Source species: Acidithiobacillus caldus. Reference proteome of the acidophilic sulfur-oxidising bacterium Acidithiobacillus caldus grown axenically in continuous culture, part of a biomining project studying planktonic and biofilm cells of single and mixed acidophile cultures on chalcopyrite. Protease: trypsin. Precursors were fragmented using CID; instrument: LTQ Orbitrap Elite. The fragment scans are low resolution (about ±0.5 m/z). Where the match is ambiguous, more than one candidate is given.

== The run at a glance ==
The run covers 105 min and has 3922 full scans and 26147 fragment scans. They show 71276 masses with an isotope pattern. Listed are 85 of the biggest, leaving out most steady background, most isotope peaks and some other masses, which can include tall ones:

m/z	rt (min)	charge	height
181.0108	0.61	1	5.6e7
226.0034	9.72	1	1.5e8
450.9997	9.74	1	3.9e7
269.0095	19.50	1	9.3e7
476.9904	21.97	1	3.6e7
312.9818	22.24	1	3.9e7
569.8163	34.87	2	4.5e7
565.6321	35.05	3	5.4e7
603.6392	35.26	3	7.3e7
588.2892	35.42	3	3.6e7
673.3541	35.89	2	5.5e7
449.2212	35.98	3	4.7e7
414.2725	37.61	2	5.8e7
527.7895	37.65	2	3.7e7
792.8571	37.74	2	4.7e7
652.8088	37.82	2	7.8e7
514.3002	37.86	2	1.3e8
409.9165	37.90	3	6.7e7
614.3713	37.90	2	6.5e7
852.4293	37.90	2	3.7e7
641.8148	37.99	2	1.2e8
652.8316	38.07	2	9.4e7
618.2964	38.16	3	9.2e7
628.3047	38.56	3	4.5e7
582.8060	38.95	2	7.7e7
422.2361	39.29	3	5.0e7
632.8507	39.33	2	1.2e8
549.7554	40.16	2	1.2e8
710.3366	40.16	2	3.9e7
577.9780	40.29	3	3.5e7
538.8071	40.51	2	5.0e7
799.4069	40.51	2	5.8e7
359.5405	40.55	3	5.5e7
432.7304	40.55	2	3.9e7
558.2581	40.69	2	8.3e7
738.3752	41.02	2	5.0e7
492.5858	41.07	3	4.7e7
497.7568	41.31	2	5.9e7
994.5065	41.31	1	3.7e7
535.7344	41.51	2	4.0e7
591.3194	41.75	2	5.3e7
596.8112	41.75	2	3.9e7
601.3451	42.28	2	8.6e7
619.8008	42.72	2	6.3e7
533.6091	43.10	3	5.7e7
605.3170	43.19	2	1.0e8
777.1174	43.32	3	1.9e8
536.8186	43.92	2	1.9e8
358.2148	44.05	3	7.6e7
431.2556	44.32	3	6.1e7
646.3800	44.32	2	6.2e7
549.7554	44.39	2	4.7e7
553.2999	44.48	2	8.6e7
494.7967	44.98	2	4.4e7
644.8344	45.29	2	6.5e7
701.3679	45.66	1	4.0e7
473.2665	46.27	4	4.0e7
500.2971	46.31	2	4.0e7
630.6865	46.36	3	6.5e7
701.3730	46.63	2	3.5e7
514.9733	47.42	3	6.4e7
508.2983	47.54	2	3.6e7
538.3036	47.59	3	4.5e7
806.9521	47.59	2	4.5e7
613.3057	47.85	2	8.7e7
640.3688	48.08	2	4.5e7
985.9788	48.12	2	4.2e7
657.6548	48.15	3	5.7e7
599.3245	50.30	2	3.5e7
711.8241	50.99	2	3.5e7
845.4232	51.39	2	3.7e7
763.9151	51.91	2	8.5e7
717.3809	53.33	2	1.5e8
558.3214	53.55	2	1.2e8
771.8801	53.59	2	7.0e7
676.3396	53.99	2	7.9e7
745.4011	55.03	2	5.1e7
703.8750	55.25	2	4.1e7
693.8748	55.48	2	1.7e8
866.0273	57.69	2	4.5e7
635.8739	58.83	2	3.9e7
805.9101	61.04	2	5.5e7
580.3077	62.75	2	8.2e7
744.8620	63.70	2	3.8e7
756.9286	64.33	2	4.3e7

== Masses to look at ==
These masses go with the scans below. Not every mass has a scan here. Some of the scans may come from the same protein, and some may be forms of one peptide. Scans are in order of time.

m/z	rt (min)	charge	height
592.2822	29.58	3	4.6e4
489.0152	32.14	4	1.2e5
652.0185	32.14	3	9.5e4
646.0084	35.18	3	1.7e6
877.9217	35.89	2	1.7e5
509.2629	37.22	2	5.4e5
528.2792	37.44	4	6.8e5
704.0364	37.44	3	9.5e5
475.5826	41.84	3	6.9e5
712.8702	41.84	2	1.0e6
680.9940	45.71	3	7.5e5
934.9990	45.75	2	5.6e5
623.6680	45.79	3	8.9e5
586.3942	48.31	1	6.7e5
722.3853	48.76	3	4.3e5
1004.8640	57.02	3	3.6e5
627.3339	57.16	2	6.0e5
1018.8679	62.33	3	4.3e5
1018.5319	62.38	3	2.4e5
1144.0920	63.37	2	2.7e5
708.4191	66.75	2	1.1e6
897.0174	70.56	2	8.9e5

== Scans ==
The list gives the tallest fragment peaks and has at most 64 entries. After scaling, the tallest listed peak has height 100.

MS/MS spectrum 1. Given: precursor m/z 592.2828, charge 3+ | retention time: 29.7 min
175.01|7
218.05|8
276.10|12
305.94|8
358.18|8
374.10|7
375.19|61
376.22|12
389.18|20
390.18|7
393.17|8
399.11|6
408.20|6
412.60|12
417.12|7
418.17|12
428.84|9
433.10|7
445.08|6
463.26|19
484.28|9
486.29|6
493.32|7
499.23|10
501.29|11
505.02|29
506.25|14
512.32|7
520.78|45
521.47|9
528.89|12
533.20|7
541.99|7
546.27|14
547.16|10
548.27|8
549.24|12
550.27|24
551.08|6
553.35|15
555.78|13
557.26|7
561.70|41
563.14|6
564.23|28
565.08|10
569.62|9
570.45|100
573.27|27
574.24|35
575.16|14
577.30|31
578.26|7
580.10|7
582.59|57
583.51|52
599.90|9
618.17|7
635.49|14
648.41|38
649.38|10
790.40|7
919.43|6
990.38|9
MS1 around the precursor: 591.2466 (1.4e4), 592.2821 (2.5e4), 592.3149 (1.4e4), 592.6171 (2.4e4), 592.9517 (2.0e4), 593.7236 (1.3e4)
What each peak is: 648.41 is y6, 577.30 is y5, 505.02 is y13^3+, 564.23 is b9^2+, 635.49 is b11^2+, 501.29 is b4-H2O, 649.38 is y6 isotope, 990.38 is b8, 428.84 is y8^2+, 599.90 is b10^2+, 393.17 is y7^2+, 493.32 is y9^2+, 175.01 is y1, 790.40 is b6, 374.10 is b3-NH3, 578.26 is y5 isotope, 919.43 is b7
Proposed sequence: FDQQRDEAHAAYAPR
Conf.: near certain
From: Type I restriction-modification system M-subunit-like protein (B1A4M3)

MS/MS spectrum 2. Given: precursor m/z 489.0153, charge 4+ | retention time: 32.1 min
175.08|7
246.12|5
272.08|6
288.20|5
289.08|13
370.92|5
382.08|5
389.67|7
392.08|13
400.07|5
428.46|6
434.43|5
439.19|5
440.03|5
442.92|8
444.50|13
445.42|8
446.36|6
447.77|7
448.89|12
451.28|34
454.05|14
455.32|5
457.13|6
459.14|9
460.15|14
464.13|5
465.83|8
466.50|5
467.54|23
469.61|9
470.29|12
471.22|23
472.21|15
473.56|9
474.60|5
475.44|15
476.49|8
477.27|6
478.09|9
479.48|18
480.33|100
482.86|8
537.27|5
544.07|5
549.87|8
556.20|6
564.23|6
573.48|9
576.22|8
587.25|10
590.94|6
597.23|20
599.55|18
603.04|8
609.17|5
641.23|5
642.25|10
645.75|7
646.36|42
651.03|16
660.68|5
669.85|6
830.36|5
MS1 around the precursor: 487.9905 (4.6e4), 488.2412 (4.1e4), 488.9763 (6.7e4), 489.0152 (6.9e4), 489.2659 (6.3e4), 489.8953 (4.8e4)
What each peak is: 467.54 is y13^3+, 651.03 is y12^2+, 475.44 is y5, 460.15 is b12^3+, 289.08 is y3, 587.25 is y11^2+ or b11-H2O^2+, 465.83 is y9^2+, 576.22 is y6, 537.27 is b5-NH3
Proposed sequence: QARPTVQNKPAWTGEAAK
Conf.: near certain
From: Type I restriction-modification system M-subunit-like protein (B1A4M3)

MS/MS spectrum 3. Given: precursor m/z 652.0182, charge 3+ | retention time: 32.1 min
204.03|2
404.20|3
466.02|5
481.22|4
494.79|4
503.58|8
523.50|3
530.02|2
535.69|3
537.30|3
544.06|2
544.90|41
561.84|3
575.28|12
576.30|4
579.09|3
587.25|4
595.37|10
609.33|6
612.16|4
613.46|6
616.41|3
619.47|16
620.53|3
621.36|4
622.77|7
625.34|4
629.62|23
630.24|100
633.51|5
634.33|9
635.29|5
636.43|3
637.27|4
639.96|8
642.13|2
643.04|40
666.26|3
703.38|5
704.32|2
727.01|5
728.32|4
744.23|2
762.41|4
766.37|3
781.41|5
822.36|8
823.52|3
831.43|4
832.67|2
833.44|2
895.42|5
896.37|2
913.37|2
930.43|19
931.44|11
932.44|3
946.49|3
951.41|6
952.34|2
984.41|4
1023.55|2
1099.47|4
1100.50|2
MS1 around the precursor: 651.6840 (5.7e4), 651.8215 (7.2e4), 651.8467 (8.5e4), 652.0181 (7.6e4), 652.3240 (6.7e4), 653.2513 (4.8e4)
What each peak is: 930.43 is y9, 931.44 is y9 isotope, 503.58 is b9-H2O^2+, 895.42 is b8, 781.41 is b7, 762.41 is y7, 537.30 is b5-NH3, 1023.55 is b9, 896.37 is b8 isotope
Proposed sequence: QARPTVQNKPAWTGEAAK as its M+1 isotope
Conf.: very likely
From: Type I restriction-modification system M-subunit-like protein (B1A4M3)

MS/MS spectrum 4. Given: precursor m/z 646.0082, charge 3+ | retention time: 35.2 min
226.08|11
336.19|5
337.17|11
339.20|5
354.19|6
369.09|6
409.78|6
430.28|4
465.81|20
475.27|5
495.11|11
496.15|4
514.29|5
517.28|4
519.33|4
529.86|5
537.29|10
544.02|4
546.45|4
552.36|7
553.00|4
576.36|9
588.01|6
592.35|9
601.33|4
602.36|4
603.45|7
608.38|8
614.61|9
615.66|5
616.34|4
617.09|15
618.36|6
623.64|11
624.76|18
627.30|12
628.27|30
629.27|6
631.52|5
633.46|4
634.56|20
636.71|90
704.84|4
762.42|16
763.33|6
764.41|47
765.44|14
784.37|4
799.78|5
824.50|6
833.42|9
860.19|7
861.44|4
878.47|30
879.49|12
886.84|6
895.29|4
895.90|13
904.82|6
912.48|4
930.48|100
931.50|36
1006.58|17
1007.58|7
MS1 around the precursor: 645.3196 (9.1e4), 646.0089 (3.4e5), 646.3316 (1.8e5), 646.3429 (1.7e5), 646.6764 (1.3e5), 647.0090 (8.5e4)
Relative to scan 2, the neutral mass is about 17.03 Da lighter. Shared peaks include that scan's y5, y6 and y9^2+.
What each peak is: 930.48 is y9, 764.41 is b7, 931.50 is y9 isotope, 878.47 is b8, 465.81 is y9^2+, 1006.58 is b9, 762.42 is y7, 765.44 is b7 isotope, 895.90 is b17^2+, 879.49 is b8 isotope, 537.29 is b5, 576.36 is y6, 833.42 is y8, 1007.58 is b9 isotope, 552.36 is b10^2+, 824.50 is b15^2+, 618.36 is b6-H2O, 763.33 is y7 isotope, 588.01 is b11^2+, 529.86 is y10^2+, 339.20 is b3, 475.27 is y5, 519.33 is b5-H2O, 861.44 is b8-NH3
Proposed sequence: [Gln->pyro-Glu]-QARPTVQNKPAWTGEAAK
Conf.: near certain
From: Type I restriction-modification system M-subunit-like protein (B1A4M3)

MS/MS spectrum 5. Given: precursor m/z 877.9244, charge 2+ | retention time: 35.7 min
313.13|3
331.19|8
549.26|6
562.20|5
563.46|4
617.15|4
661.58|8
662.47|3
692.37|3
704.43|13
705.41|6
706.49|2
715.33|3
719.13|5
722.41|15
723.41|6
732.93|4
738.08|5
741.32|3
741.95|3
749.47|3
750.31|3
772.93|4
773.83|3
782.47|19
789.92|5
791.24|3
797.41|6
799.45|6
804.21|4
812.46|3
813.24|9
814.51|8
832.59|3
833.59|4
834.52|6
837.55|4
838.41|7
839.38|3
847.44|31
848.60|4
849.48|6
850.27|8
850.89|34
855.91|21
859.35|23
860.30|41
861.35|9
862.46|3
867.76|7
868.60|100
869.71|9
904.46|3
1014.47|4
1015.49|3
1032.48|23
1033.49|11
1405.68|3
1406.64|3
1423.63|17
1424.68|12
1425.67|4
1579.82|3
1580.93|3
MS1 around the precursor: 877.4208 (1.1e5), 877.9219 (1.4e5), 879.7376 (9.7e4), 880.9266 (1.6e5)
What each peak is: 868.60 is precursor-H2O^2+, 1032.48 is b10, 1423.63 is b13, 722.41 is y5, 704.43 is y5-H2O, 1424.68 is b13 isotope, 1033.49 is b10 isotope, 331.19 is y2, 799.45 is b8-NH3, 723.41 is y5 isotope, 1014.47 is b10-H2O, 837.55 is y6, 1579.82 is b14, 715.33 is b7, 1580.93 is b14 isotope, 313.13 is y2-H2O, 1405.68 is b13-H2O
Proposed sequence: SGQHGTFTTDYLDRR as its M+1 isotope
Conf.: near certain
From: Type I restriction-modification system M-subunit-like protein (B1A4M3)

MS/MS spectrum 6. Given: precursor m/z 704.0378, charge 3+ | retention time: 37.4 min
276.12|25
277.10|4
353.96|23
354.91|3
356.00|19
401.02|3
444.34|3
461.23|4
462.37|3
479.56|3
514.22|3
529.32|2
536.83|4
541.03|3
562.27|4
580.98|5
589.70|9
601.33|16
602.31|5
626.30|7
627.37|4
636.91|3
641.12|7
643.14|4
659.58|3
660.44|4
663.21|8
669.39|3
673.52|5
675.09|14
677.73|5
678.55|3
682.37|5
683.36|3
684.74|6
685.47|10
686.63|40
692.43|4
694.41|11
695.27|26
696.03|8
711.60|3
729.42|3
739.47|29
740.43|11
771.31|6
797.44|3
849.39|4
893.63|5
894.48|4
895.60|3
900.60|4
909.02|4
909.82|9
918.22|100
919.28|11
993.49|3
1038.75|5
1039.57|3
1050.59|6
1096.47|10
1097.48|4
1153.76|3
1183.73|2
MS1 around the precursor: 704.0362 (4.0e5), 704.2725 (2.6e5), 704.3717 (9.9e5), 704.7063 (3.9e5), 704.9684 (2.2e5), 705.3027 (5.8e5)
What each peak is: 918.22 is b16^2+, 686.63 is y12^2+, 739.47 is b6, 276.12 is y2, 601.33 is y5, 740.43 is b6 isotope, 626.30 is b5, 602.31 is y5 isotope, 536.83 is y9^2+, 627.37 is b5 isotope, 729.42 is y6, 1153.76 is b10
Proposed sequence: LNRELLPSDDNNKPIDTR
Conf.: very likely
From: Type I restriction-modification system M-subunit-like protein (B1A4M3)

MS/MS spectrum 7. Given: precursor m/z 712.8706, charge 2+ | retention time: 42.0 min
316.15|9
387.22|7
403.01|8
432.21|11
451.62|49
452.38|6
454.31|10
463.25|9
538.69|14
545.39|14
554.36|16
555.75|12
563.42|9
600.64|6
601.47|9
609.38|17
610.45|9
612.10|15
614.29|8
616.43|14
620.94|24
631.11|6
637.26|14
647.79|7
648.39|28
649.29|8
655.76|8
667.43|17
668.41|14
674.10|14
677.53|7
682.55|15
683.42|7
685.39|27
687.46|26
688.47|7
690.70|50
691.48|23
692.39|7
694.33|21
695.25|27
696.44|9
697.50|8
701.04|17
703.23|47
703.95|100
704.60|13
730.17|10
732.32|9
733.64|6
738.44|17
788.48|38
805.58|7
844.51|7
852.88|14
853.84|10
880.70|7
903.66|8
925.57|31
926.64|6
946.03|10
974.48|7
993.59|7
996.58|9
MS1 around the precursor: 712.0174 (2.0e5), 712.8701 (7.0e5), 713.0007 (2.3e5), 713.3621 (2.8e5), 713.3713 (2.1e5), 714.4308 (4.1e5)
What each peak is: 703.95 is precursor-H2O^2+, 788.48 is y7, 925.57 is y8, 687.46 is y6, 620.94 is y11^2+, 738.44 is b7, 609.38 is a6, 616.43 is y5, 637.26 is b6, 545.39 is y4, 432.21 is y3, 996.58 is y9, 563.42 is y10^2+, 677.53 is y12^2+, 688.47 is y6 isotope, 993.59 is b10, 926.64 is y8 isotope
Proposed sequence: AIDEAHTAALWAR
Conf.: near certain
From: Type I restriction-modification system M-subunit-like protein (B1A4M3)

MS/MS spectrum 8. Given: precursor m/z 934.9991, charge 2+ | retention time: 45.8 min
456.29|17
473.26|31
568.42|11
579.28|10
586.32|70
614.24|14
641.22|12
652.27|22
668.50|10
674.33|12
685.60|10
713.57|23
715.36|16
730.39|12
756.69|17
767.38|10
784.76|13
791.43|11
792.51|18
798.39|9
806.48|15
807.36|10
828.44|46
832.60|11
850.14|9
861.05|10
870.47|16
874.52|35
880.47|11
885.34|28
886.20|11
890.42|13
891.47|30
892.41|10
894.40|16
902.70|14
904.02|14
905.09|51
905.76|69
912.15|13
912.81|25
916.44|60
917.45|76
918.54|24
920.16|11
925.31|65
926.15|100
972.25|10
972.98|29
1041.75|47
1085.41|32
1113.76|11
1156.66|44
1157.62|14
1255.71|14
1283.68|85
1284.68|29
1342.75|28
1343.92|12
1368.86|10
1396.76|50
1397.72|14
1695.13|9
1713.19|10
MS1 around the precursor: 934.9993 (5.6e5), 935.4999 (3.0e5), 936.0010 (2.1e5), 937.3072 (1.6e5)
What each peak is: 926.15 is precursor-H2O^2+, 1283.68 is b12, 586.32 is y6, 1396.76 is b13, 828.44 is y8, 1156.66 is y11, 1085.41 is y10, 473.26 is y5, 1284.68 is b12 isotope, 1342.75 is y13, 456.29 is y5-NH3, 894.40 is b9-H2O, 715.36 is y7, 806.48 is y15^2+, 1157.62 is y11 isotope, 1255.71 is a12, 1397.72 is b13 isotope, 1343.92 is y13 isotope, 568.42 is y6-H2O, 767.38 is b8-NH3, 850.14 is y16^2+
Proposed sequence: VASLRGEAQELELPSGGR
Conf.: near certain
From: Glutamate--cysteine ligase (BAE27_09820, A0A1E7YLH7)

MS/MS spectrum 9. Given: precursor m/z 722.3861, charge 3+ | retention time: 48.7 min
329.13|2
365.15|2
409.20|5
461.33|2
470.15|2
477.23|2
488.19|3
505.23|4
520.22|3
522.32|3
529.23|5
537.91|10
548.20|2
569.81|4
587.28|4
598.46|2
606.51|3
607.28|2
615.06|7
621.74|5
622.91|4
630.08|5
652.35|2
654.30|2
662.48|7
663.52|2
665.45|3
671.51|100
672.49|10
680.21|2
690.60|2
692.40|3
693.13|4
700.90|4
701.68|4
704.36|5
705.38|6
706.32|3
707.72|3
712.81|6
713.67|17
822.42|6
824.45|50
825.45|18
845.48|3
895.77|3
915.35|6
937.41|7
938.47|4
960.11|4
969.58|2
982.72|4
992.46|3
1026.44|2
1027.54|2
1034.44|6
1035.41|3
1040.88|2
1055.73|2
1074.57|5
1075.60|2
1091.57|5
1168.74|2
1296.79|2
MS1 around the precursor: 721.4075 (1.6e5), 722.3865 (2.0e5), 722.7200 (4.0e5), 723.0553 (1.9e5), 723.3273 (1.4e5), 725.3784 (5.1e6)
What each peak is: 671.51 is y12^2+, 824.45 is b8, 825.45 is b8 isotope, 537.91 is y9^2+ or b11-NH3^2+, 937.41 is y8, 822.42 is y7, 1091.57 is b11, 505.23 is y4, 587.28 is y10^2+, 700.90 is b14^2+, 938.47 is y8 isotope, 992.46 is b10, 652.35 is y5
Proposed sequence: AAVRLPTDPAVHDGLFEQTK
Conf.: near certain
From: Type I restriction-modification system M-subunit-like protein (B1A4M3)

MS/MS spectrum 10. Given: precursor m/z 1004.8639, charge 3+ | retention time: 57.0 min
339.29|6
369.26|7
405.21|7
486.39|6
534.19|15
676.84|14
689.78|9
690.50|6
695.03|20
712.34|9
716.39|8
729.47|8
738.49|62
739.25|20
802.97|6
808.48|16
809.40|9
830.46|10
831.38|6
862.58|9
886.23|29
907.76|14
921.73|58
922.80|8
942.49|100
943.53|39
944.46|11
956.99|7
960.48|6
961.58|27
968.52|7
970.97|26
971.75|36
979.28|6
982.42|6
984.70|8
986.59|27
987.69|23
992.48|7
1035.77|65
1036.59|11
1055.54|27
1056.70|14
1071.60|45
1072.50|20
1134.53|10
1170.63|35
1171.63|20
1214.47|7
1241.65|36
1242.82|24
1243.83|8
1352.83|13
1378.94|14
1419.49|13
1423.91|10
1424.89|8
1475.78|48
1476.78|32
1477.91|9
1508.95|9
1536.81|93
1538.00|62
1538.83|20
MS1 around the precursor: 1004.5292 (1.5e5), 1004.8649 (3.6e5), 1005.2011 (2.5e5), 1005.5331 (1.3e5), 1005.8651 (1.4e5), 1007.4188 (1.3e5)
What each peak is: 942.49 is y8, 1536.81 is b16, 1035.77 is b21^2+, 738.49 is y13^2+, 1538.00 is b16 isotope, 921.73 is b19^2+, 1475.78 is y13, 1071.60 is y9, 943.53 is y8 isotope, 1241.65 is y11, 1170.63 is y10, 1476.78 is y13 isotope, 886.23 is b18^2+ or y16-H2O^2+, 1055.54 is b11, 970.97 is b20^2+, 1242.82 is y11 isotope, 1072.50 is y9 isotope, 1171.63 is y10 isotope, 808.48 is b17-H2O^2+ or y23^3+, 1056.70 is b11 isotope, 676.84 is b14^2+ or y19^3+, 1352.83 is b14, 1419.49 is y27^2+ or b28^2+, 1134.53 is b12-H2O or y22^2+, 830.46 is y15^2+, 712.34 is b15^2+, 689.78 is y12^2+, 716.39 is y6, 979.28 is y18^2+
Proposed sequence: SSVLSDRPAAAPAEALPHAVEPEMTPLVR as its M+1 isotope
Conf.: near certain
From: Cytochrome C oxidase assembly protein (BAE27_08220, A0A1E7YMB4)

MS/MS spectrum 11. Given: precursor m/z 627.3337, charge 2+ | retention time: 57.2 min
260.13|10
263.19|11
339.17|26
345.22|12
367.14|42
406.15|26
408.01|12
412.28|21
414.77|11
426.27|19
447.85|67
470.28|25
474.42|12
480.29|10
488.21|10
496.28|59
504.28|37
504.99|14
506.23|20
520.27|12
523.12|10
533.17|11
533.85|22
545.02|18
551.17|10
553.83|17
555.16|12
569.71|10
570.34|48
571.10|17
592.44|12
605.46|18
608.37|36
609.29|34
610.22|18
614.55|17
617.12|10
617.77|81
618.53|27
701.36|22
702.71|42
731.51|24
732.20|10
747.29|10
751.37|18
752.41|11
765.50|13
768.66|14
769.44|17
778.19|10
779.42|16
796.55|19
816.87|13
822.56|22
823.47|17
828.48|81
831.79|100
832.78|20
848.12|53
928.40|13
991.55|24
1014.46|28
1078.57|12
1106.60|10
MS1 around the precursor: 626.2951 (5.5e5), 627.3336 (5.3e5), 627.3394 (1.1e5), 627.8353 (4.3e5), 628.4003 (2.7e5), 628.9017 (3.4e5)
What each peak is: 828.48 is y8, 496.28 is y9^2+, 991.55 is y9, 731.51 is y7, 426.27 is b3, 751.37 is b6-H2O, 553.83 is y10^2+, 769.44 is b6, 408.01 is b3-H2O, 263.19 is b2, 752.41 is b6-H2O isotope, 414.77 is y8^2+, 523.12 is b4, 1106.60 is y10
Proposed sequence: FDYPVFVAAPK
Conf.: near certain
From: Type I restriction-modification system M-subunit-like protein (B1A4M3)

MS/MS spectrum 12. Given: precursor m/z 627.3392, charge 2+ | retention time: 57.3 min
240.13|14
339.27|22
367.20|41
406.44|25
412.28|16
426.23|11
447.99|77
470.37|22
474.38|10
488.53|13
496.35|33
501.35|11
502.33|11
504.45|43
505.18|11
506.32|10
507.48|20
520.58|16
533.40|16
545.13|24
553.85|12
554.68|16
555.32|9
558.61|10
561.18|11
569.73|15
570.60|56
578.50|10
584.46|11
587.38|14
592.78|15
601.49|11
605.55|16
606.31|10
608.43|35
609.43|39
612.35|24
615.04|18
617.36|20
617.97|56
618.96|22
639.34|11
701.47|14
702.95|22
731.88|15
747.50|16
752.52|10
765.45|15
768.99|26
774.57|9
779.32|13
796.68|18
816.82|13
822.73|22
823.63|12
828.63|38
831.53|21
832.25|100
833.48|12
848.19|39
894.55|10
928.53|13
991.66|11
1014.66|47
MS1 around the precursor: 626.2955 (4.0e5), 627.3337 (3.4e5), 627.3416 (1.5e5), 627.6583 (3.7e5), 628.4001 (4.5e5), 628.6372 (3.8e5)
Same precursor as scan 11 and at about the same time. Recurring here: scan 11's b3, y8, y9, y9^2+ and y10^2+.
What each peak is: 617.97 is precursor-H2O^2+, 828.63 is y8, 496.35 is y9^2+, 553.85 is y10^2+, 426.23 is b3, 991.66 is y9, 505.18 is b4-H2O
Proposed sequence: FDYPVFVAAPK
Conf.: likely
From: Type I restriction-modification system M-subunit-like protein (B1A4M3), if the peptide is right

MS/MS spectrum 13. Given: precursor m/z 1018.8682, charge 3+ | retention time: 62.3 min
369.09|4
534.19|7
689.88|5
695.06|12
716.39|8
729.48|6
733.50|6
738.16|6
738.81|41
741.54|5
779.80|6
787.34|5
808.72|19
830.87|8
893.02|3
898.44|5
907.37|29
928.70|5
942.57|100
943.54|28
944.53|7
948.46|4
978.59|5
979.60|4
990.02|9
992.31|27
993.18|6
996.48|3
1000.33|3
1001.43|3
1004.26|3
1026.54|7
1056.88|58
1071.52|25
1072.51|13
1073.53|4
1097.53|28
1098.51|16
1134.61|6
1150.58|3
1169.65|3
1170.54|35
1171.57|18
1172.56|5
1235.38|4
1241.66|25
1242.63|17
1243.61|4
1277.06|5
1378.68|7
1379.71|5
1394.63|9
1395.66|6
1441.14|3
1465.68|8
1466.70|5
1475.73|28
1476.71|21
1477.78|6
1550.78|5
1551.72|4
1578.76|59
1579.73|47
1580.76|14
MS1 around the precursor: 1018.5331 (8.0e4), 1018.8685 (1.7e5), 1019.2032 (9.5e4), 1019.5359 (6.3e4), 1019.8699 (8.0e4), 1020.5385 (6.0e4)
What each peak is: nothing assigned
Proposed sequence: none found

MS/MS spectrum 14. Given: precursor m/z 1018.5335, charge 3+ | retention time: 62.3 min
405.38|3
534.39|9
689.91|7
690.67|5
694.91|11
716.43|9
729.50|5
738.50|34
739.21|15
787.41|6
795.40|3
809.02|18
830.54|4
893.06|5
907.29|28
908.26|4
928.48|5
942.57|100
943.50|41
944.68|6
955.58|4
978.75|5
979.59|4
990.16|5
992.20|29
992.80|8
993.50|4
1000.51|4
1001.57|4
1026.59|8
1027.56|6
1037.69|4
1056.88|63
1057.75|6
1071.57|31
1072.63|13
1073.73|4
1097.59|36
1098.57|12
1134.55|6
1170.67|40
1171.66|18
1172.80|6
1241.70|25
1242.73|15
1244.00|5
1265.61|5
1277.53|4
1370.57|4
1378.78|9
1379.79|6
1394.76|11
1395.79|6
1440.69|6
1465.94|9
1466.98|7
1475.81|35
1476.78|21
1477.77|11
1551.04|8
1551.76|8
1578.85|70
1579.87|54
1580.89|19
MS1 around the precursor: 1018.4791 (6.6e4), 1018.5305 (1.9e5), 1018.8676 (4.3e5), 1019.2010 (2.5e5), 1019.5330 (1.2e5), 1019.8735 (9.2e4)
What each peak is: 942.57 is y8, 1578.85 is b16, 1056.88 is b21^2+, 1579.87 is b16 isotope, 943.50 is y8 isotope, 1170.67 is y10, 1097.59 is b11, 1475.81 is y13, 738.50 is y13^2+, 1071.57 is y9, 992.20 is b20^2+, 907.29 is b18^2+, 1241.70 is y11, 1476.78 is y13 isotope, 1171.66 is y10 isotope, 1242.73 is y11 isotope, 1072.63 is y9 isotope, 1098.57 is b11 isotope, 1394.76 is b14, 716.43 is y6, 1378.78 is y12, 1026.59 is b10, 787.41 is b7, 1395.79 is b14 isotope, 1379.79 is y12 isotope, 1027.56 is b10 isotope, 1265.61 is b13, 830.54 is y15^2+, 955.58 is b9
Proposed sequence: [Acetyl]-SSVLSDRPAAAPAEALPHAVEPEMTPLVR
Conf.: near certain
From: Cytochrome C oxidase assembly protein (BAE27_08220, A0A1E7YMB4)

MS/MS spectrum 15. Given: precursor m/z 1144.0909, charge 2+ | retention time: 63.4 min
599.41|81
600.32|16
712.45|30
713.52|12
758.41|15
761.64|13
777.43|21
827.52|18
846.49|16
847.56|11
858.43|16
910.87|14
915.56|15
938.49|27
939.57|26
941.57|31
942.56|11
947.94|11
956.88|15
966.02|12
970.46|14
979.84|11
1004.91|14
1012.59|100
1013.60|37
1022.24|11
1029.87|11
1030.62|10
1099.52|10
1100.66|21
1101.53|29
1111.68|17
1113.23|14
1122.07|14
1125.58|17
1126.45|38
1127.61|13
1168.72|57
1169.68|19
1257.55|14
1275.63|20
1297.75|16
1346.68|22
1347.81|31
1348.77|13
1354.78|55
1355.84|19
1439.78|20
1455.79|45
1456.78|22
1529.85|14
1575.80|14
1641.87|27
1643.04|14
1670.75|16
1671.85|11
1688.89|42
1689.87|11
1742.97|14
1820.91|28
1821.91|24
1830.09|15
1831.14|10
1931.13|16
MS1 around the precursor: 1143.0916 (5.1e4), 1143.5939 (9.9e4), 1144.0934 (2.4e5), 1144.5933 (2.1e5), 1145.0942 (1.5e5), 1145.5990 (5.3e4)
What each peak is: 1012.59 is y9, 599.41 is y5, 1168.72 is y11, 1354.78 is y13, 1455.79 is y14, 1688.89 is b18, 1013.60 is y9 isotope, 941.57 is y8, 712.45 is y6, 1101.53 is b12-H2O, 1641.87 is y16, 1346.68 is b15, 1456.78 is y14 isotope, 1100.66 is y22^2+, 1275.63 is b14, 1355.84 is y13 isotope, 1169.68 is y11 isotope, 827.52 is y7, 1111.68 is y10, 1931.13 is y19, 600.32 is y5 isotope, 1670.75 is b18-H2O, 1297.75 is y12, 1830.09 is y18, 915.56 is b10-H2O or y18^2+, 1742.97 is y17, 1257.55 is b14-H2O, 1643.04 is y16 isotope, 1575.80 is b17, 713.52 is y6 isotope, 966.02 is y19^2+, 1689.87 is b18 isotope, 1671.85 is b18-H2O isotope, 942.56 is y8 isotope, 1831.14 is y18 isotope
Proposed sequence: SVGITSTGETGEGVANDLPELLK
Conf.: near certain
From: Type I restriction-modification system M-subunit-like protein (B1A4M3)

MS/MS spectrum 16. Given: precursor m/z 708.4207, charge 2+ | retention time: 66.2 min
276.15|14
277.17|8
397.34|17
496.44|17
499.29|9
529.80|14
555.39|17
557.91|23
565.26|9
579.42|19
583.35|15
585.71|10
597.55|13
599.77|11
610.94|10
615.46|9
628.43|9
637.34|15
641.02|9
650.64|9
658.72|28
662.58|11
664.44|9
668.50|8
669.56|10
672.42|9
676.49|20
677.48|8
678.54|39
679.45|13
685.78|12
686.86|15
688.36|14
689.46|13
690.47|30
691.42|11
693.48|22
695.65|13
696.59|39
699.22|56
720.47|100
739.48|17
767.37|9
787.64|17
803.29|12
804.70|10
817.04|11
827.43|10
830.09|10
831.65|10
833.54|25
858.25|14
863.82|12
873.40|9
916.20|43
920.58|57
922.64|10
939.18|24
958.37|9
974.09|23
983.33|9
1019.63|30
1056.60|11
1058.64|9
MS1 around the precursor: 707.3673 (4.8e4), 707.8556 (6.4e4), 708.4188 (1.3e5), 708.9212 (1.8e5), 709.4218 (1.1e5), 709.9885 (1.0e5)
What each peak is: 720.47 is y6, 920.58 is y8, 699.22 is precursor-H2O^2+, 678.54 is b7-H2O, 696.59 is b7, 1019.63 is y9, 833.54 is y7, 397.34 is b4, 496.44 is b5, 679.45 is b7-H2O isotope, 922.64 is b9
Proposed sequence: LLAVVSLPEATFR
Conf.: very likely
From: Type I restriction-modification system M-subunit-like protein (B1A4M3)

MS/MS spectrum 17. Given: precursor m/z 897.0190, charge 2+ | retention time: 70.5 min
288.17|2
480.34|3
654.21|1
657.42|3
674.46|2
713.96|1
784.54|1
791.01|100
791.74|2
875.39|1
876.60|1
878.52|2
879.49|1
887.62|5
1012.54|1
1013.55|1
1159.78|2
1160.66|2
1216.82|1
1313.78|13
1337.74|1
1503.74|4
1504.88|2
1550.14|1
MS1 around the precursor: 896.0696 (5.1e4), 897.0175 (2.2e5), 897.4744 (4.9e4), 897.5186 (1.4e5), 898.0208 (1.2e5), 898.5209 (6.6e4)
What each peak is: 791.01 is y15^2+, 1313.78 is y12, 480.34 is b5, 657.42 is y12^2+, 1159.78 is y10, 1160.66 is y10 isotope, 784.54 is y7
Proposed sequence: LVPGLPGEFVAINEIPK
Conf.: very likely
From: Type I restriction-modification system M-subunit-like protein (B1A4M3)

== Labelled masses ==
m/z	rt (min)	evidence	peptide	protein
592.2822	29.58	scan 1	FDQQRDEAHAAYAPR	Type I restriction-modification system M-subunit-like protein (B1A4M3)
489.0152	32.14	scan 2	QARPTVQNKPAWTGEAAK	Type I restriction-modification system M-subunit-like protein (B1A4M3)
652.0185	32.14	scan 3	QARPTVQNKPAWTGEAAK as its M+1 isotope	Type I restriction-modification system M-subunit-like protein (B1A4M3)
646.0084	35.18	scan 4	[Gln->pyro-Glu]-QARPTVQNKPAWTGEAAK	Type I restriction-modification system M-subunit-like protein (B1A4M3)
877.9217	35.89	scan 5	SGQHGTFTTDYLDRR as its M+1 isotope	Type I restriction-modification system M-subunit-like protein (B1A4M3)
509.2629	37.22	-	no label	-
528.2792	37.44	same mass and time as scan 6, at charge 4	LNRELLPSDDNNKPIDTR	Type I restriction-modification system M-subunit-like protein (B1A4M3)
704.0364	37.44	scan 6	LNRELLPSDDNNKPIDTR	Type I restriction-modification system M-subunit-like protein (B1A4M3)
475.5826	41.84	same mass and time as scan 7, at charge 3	AIDEAHTAALWAR	Type I restriction-modification system M-subunit-like protein (B1A4M3)
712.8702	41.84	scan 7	AIDEAHTAALWAR	Type I restriction-modification system M-subunit-like protein (B1A4M3)
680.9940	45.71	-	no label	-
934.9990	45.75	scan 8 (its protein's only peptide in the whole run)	VASLRGEAQELELPSGGR	Glutamate--cysteine ligase (A0A1E7YLH7) (rests on one peptide)
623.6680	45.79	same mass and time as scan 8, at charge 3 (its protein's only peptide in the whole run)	VASLRGEAQELELPSGGR	Glutamate--cysteine ligase (A0A1E7YLH7) (rests on one peptide)
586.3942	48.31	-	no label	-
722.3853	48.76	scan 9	AAVRLPTDPAVHDGLFEQTK	Type I restriction-modification system M-subunit-like protein (B1A4M3)
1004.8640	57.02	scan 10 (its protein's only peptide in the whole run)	SSVLSDRPAAAPAEALPHAVEPEMTPLVR as its M+1 isotope	Cytochrome C oxidase assembly protein (A0A1E7YMB4) (rests on one peptide)
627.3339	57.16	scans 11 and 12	FDYPVFVAAPK	Type I restriction-modification system M-subunit-like protein (B1A4M3)
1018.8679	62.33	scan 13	no label	-
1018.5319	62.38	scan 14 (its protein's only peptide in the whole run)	[Acetyl]-SSVLSDRPAAAPAEALPHAVEPEMTPLVR	Cytochrome C oxidase assembly protein (A0A1E7YMB4) (rests on one peptide)
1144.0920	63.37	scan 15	SVGITSTGETGEGVANDLPELLK	Type I restriction-modification system M-subunit-like protein (B1A4M3)
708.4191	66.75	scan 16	LLAVVSLPEATFR	Type I restriction-modification system M-subunit-like protein (B1A4M3)
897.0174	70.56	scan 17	LVPGLPGEFVAINEIPK	Type I restriction-modification system M-subunit-like protein (B1A4M3)

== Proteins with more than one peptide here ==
- Scans 1, 2, 3, 4, 5, 6, 7, 9, 11, 15, 16 and 17: 10 peptides of Type I restriction-modification system M-subunit-like protein (B1A4M3). These scans cover residues 79-95, 159-193, 334-351, 527-539, 578-592, 631-648, 688-700 and 705-738 of its 856 residues. Scan 12 may belong here too.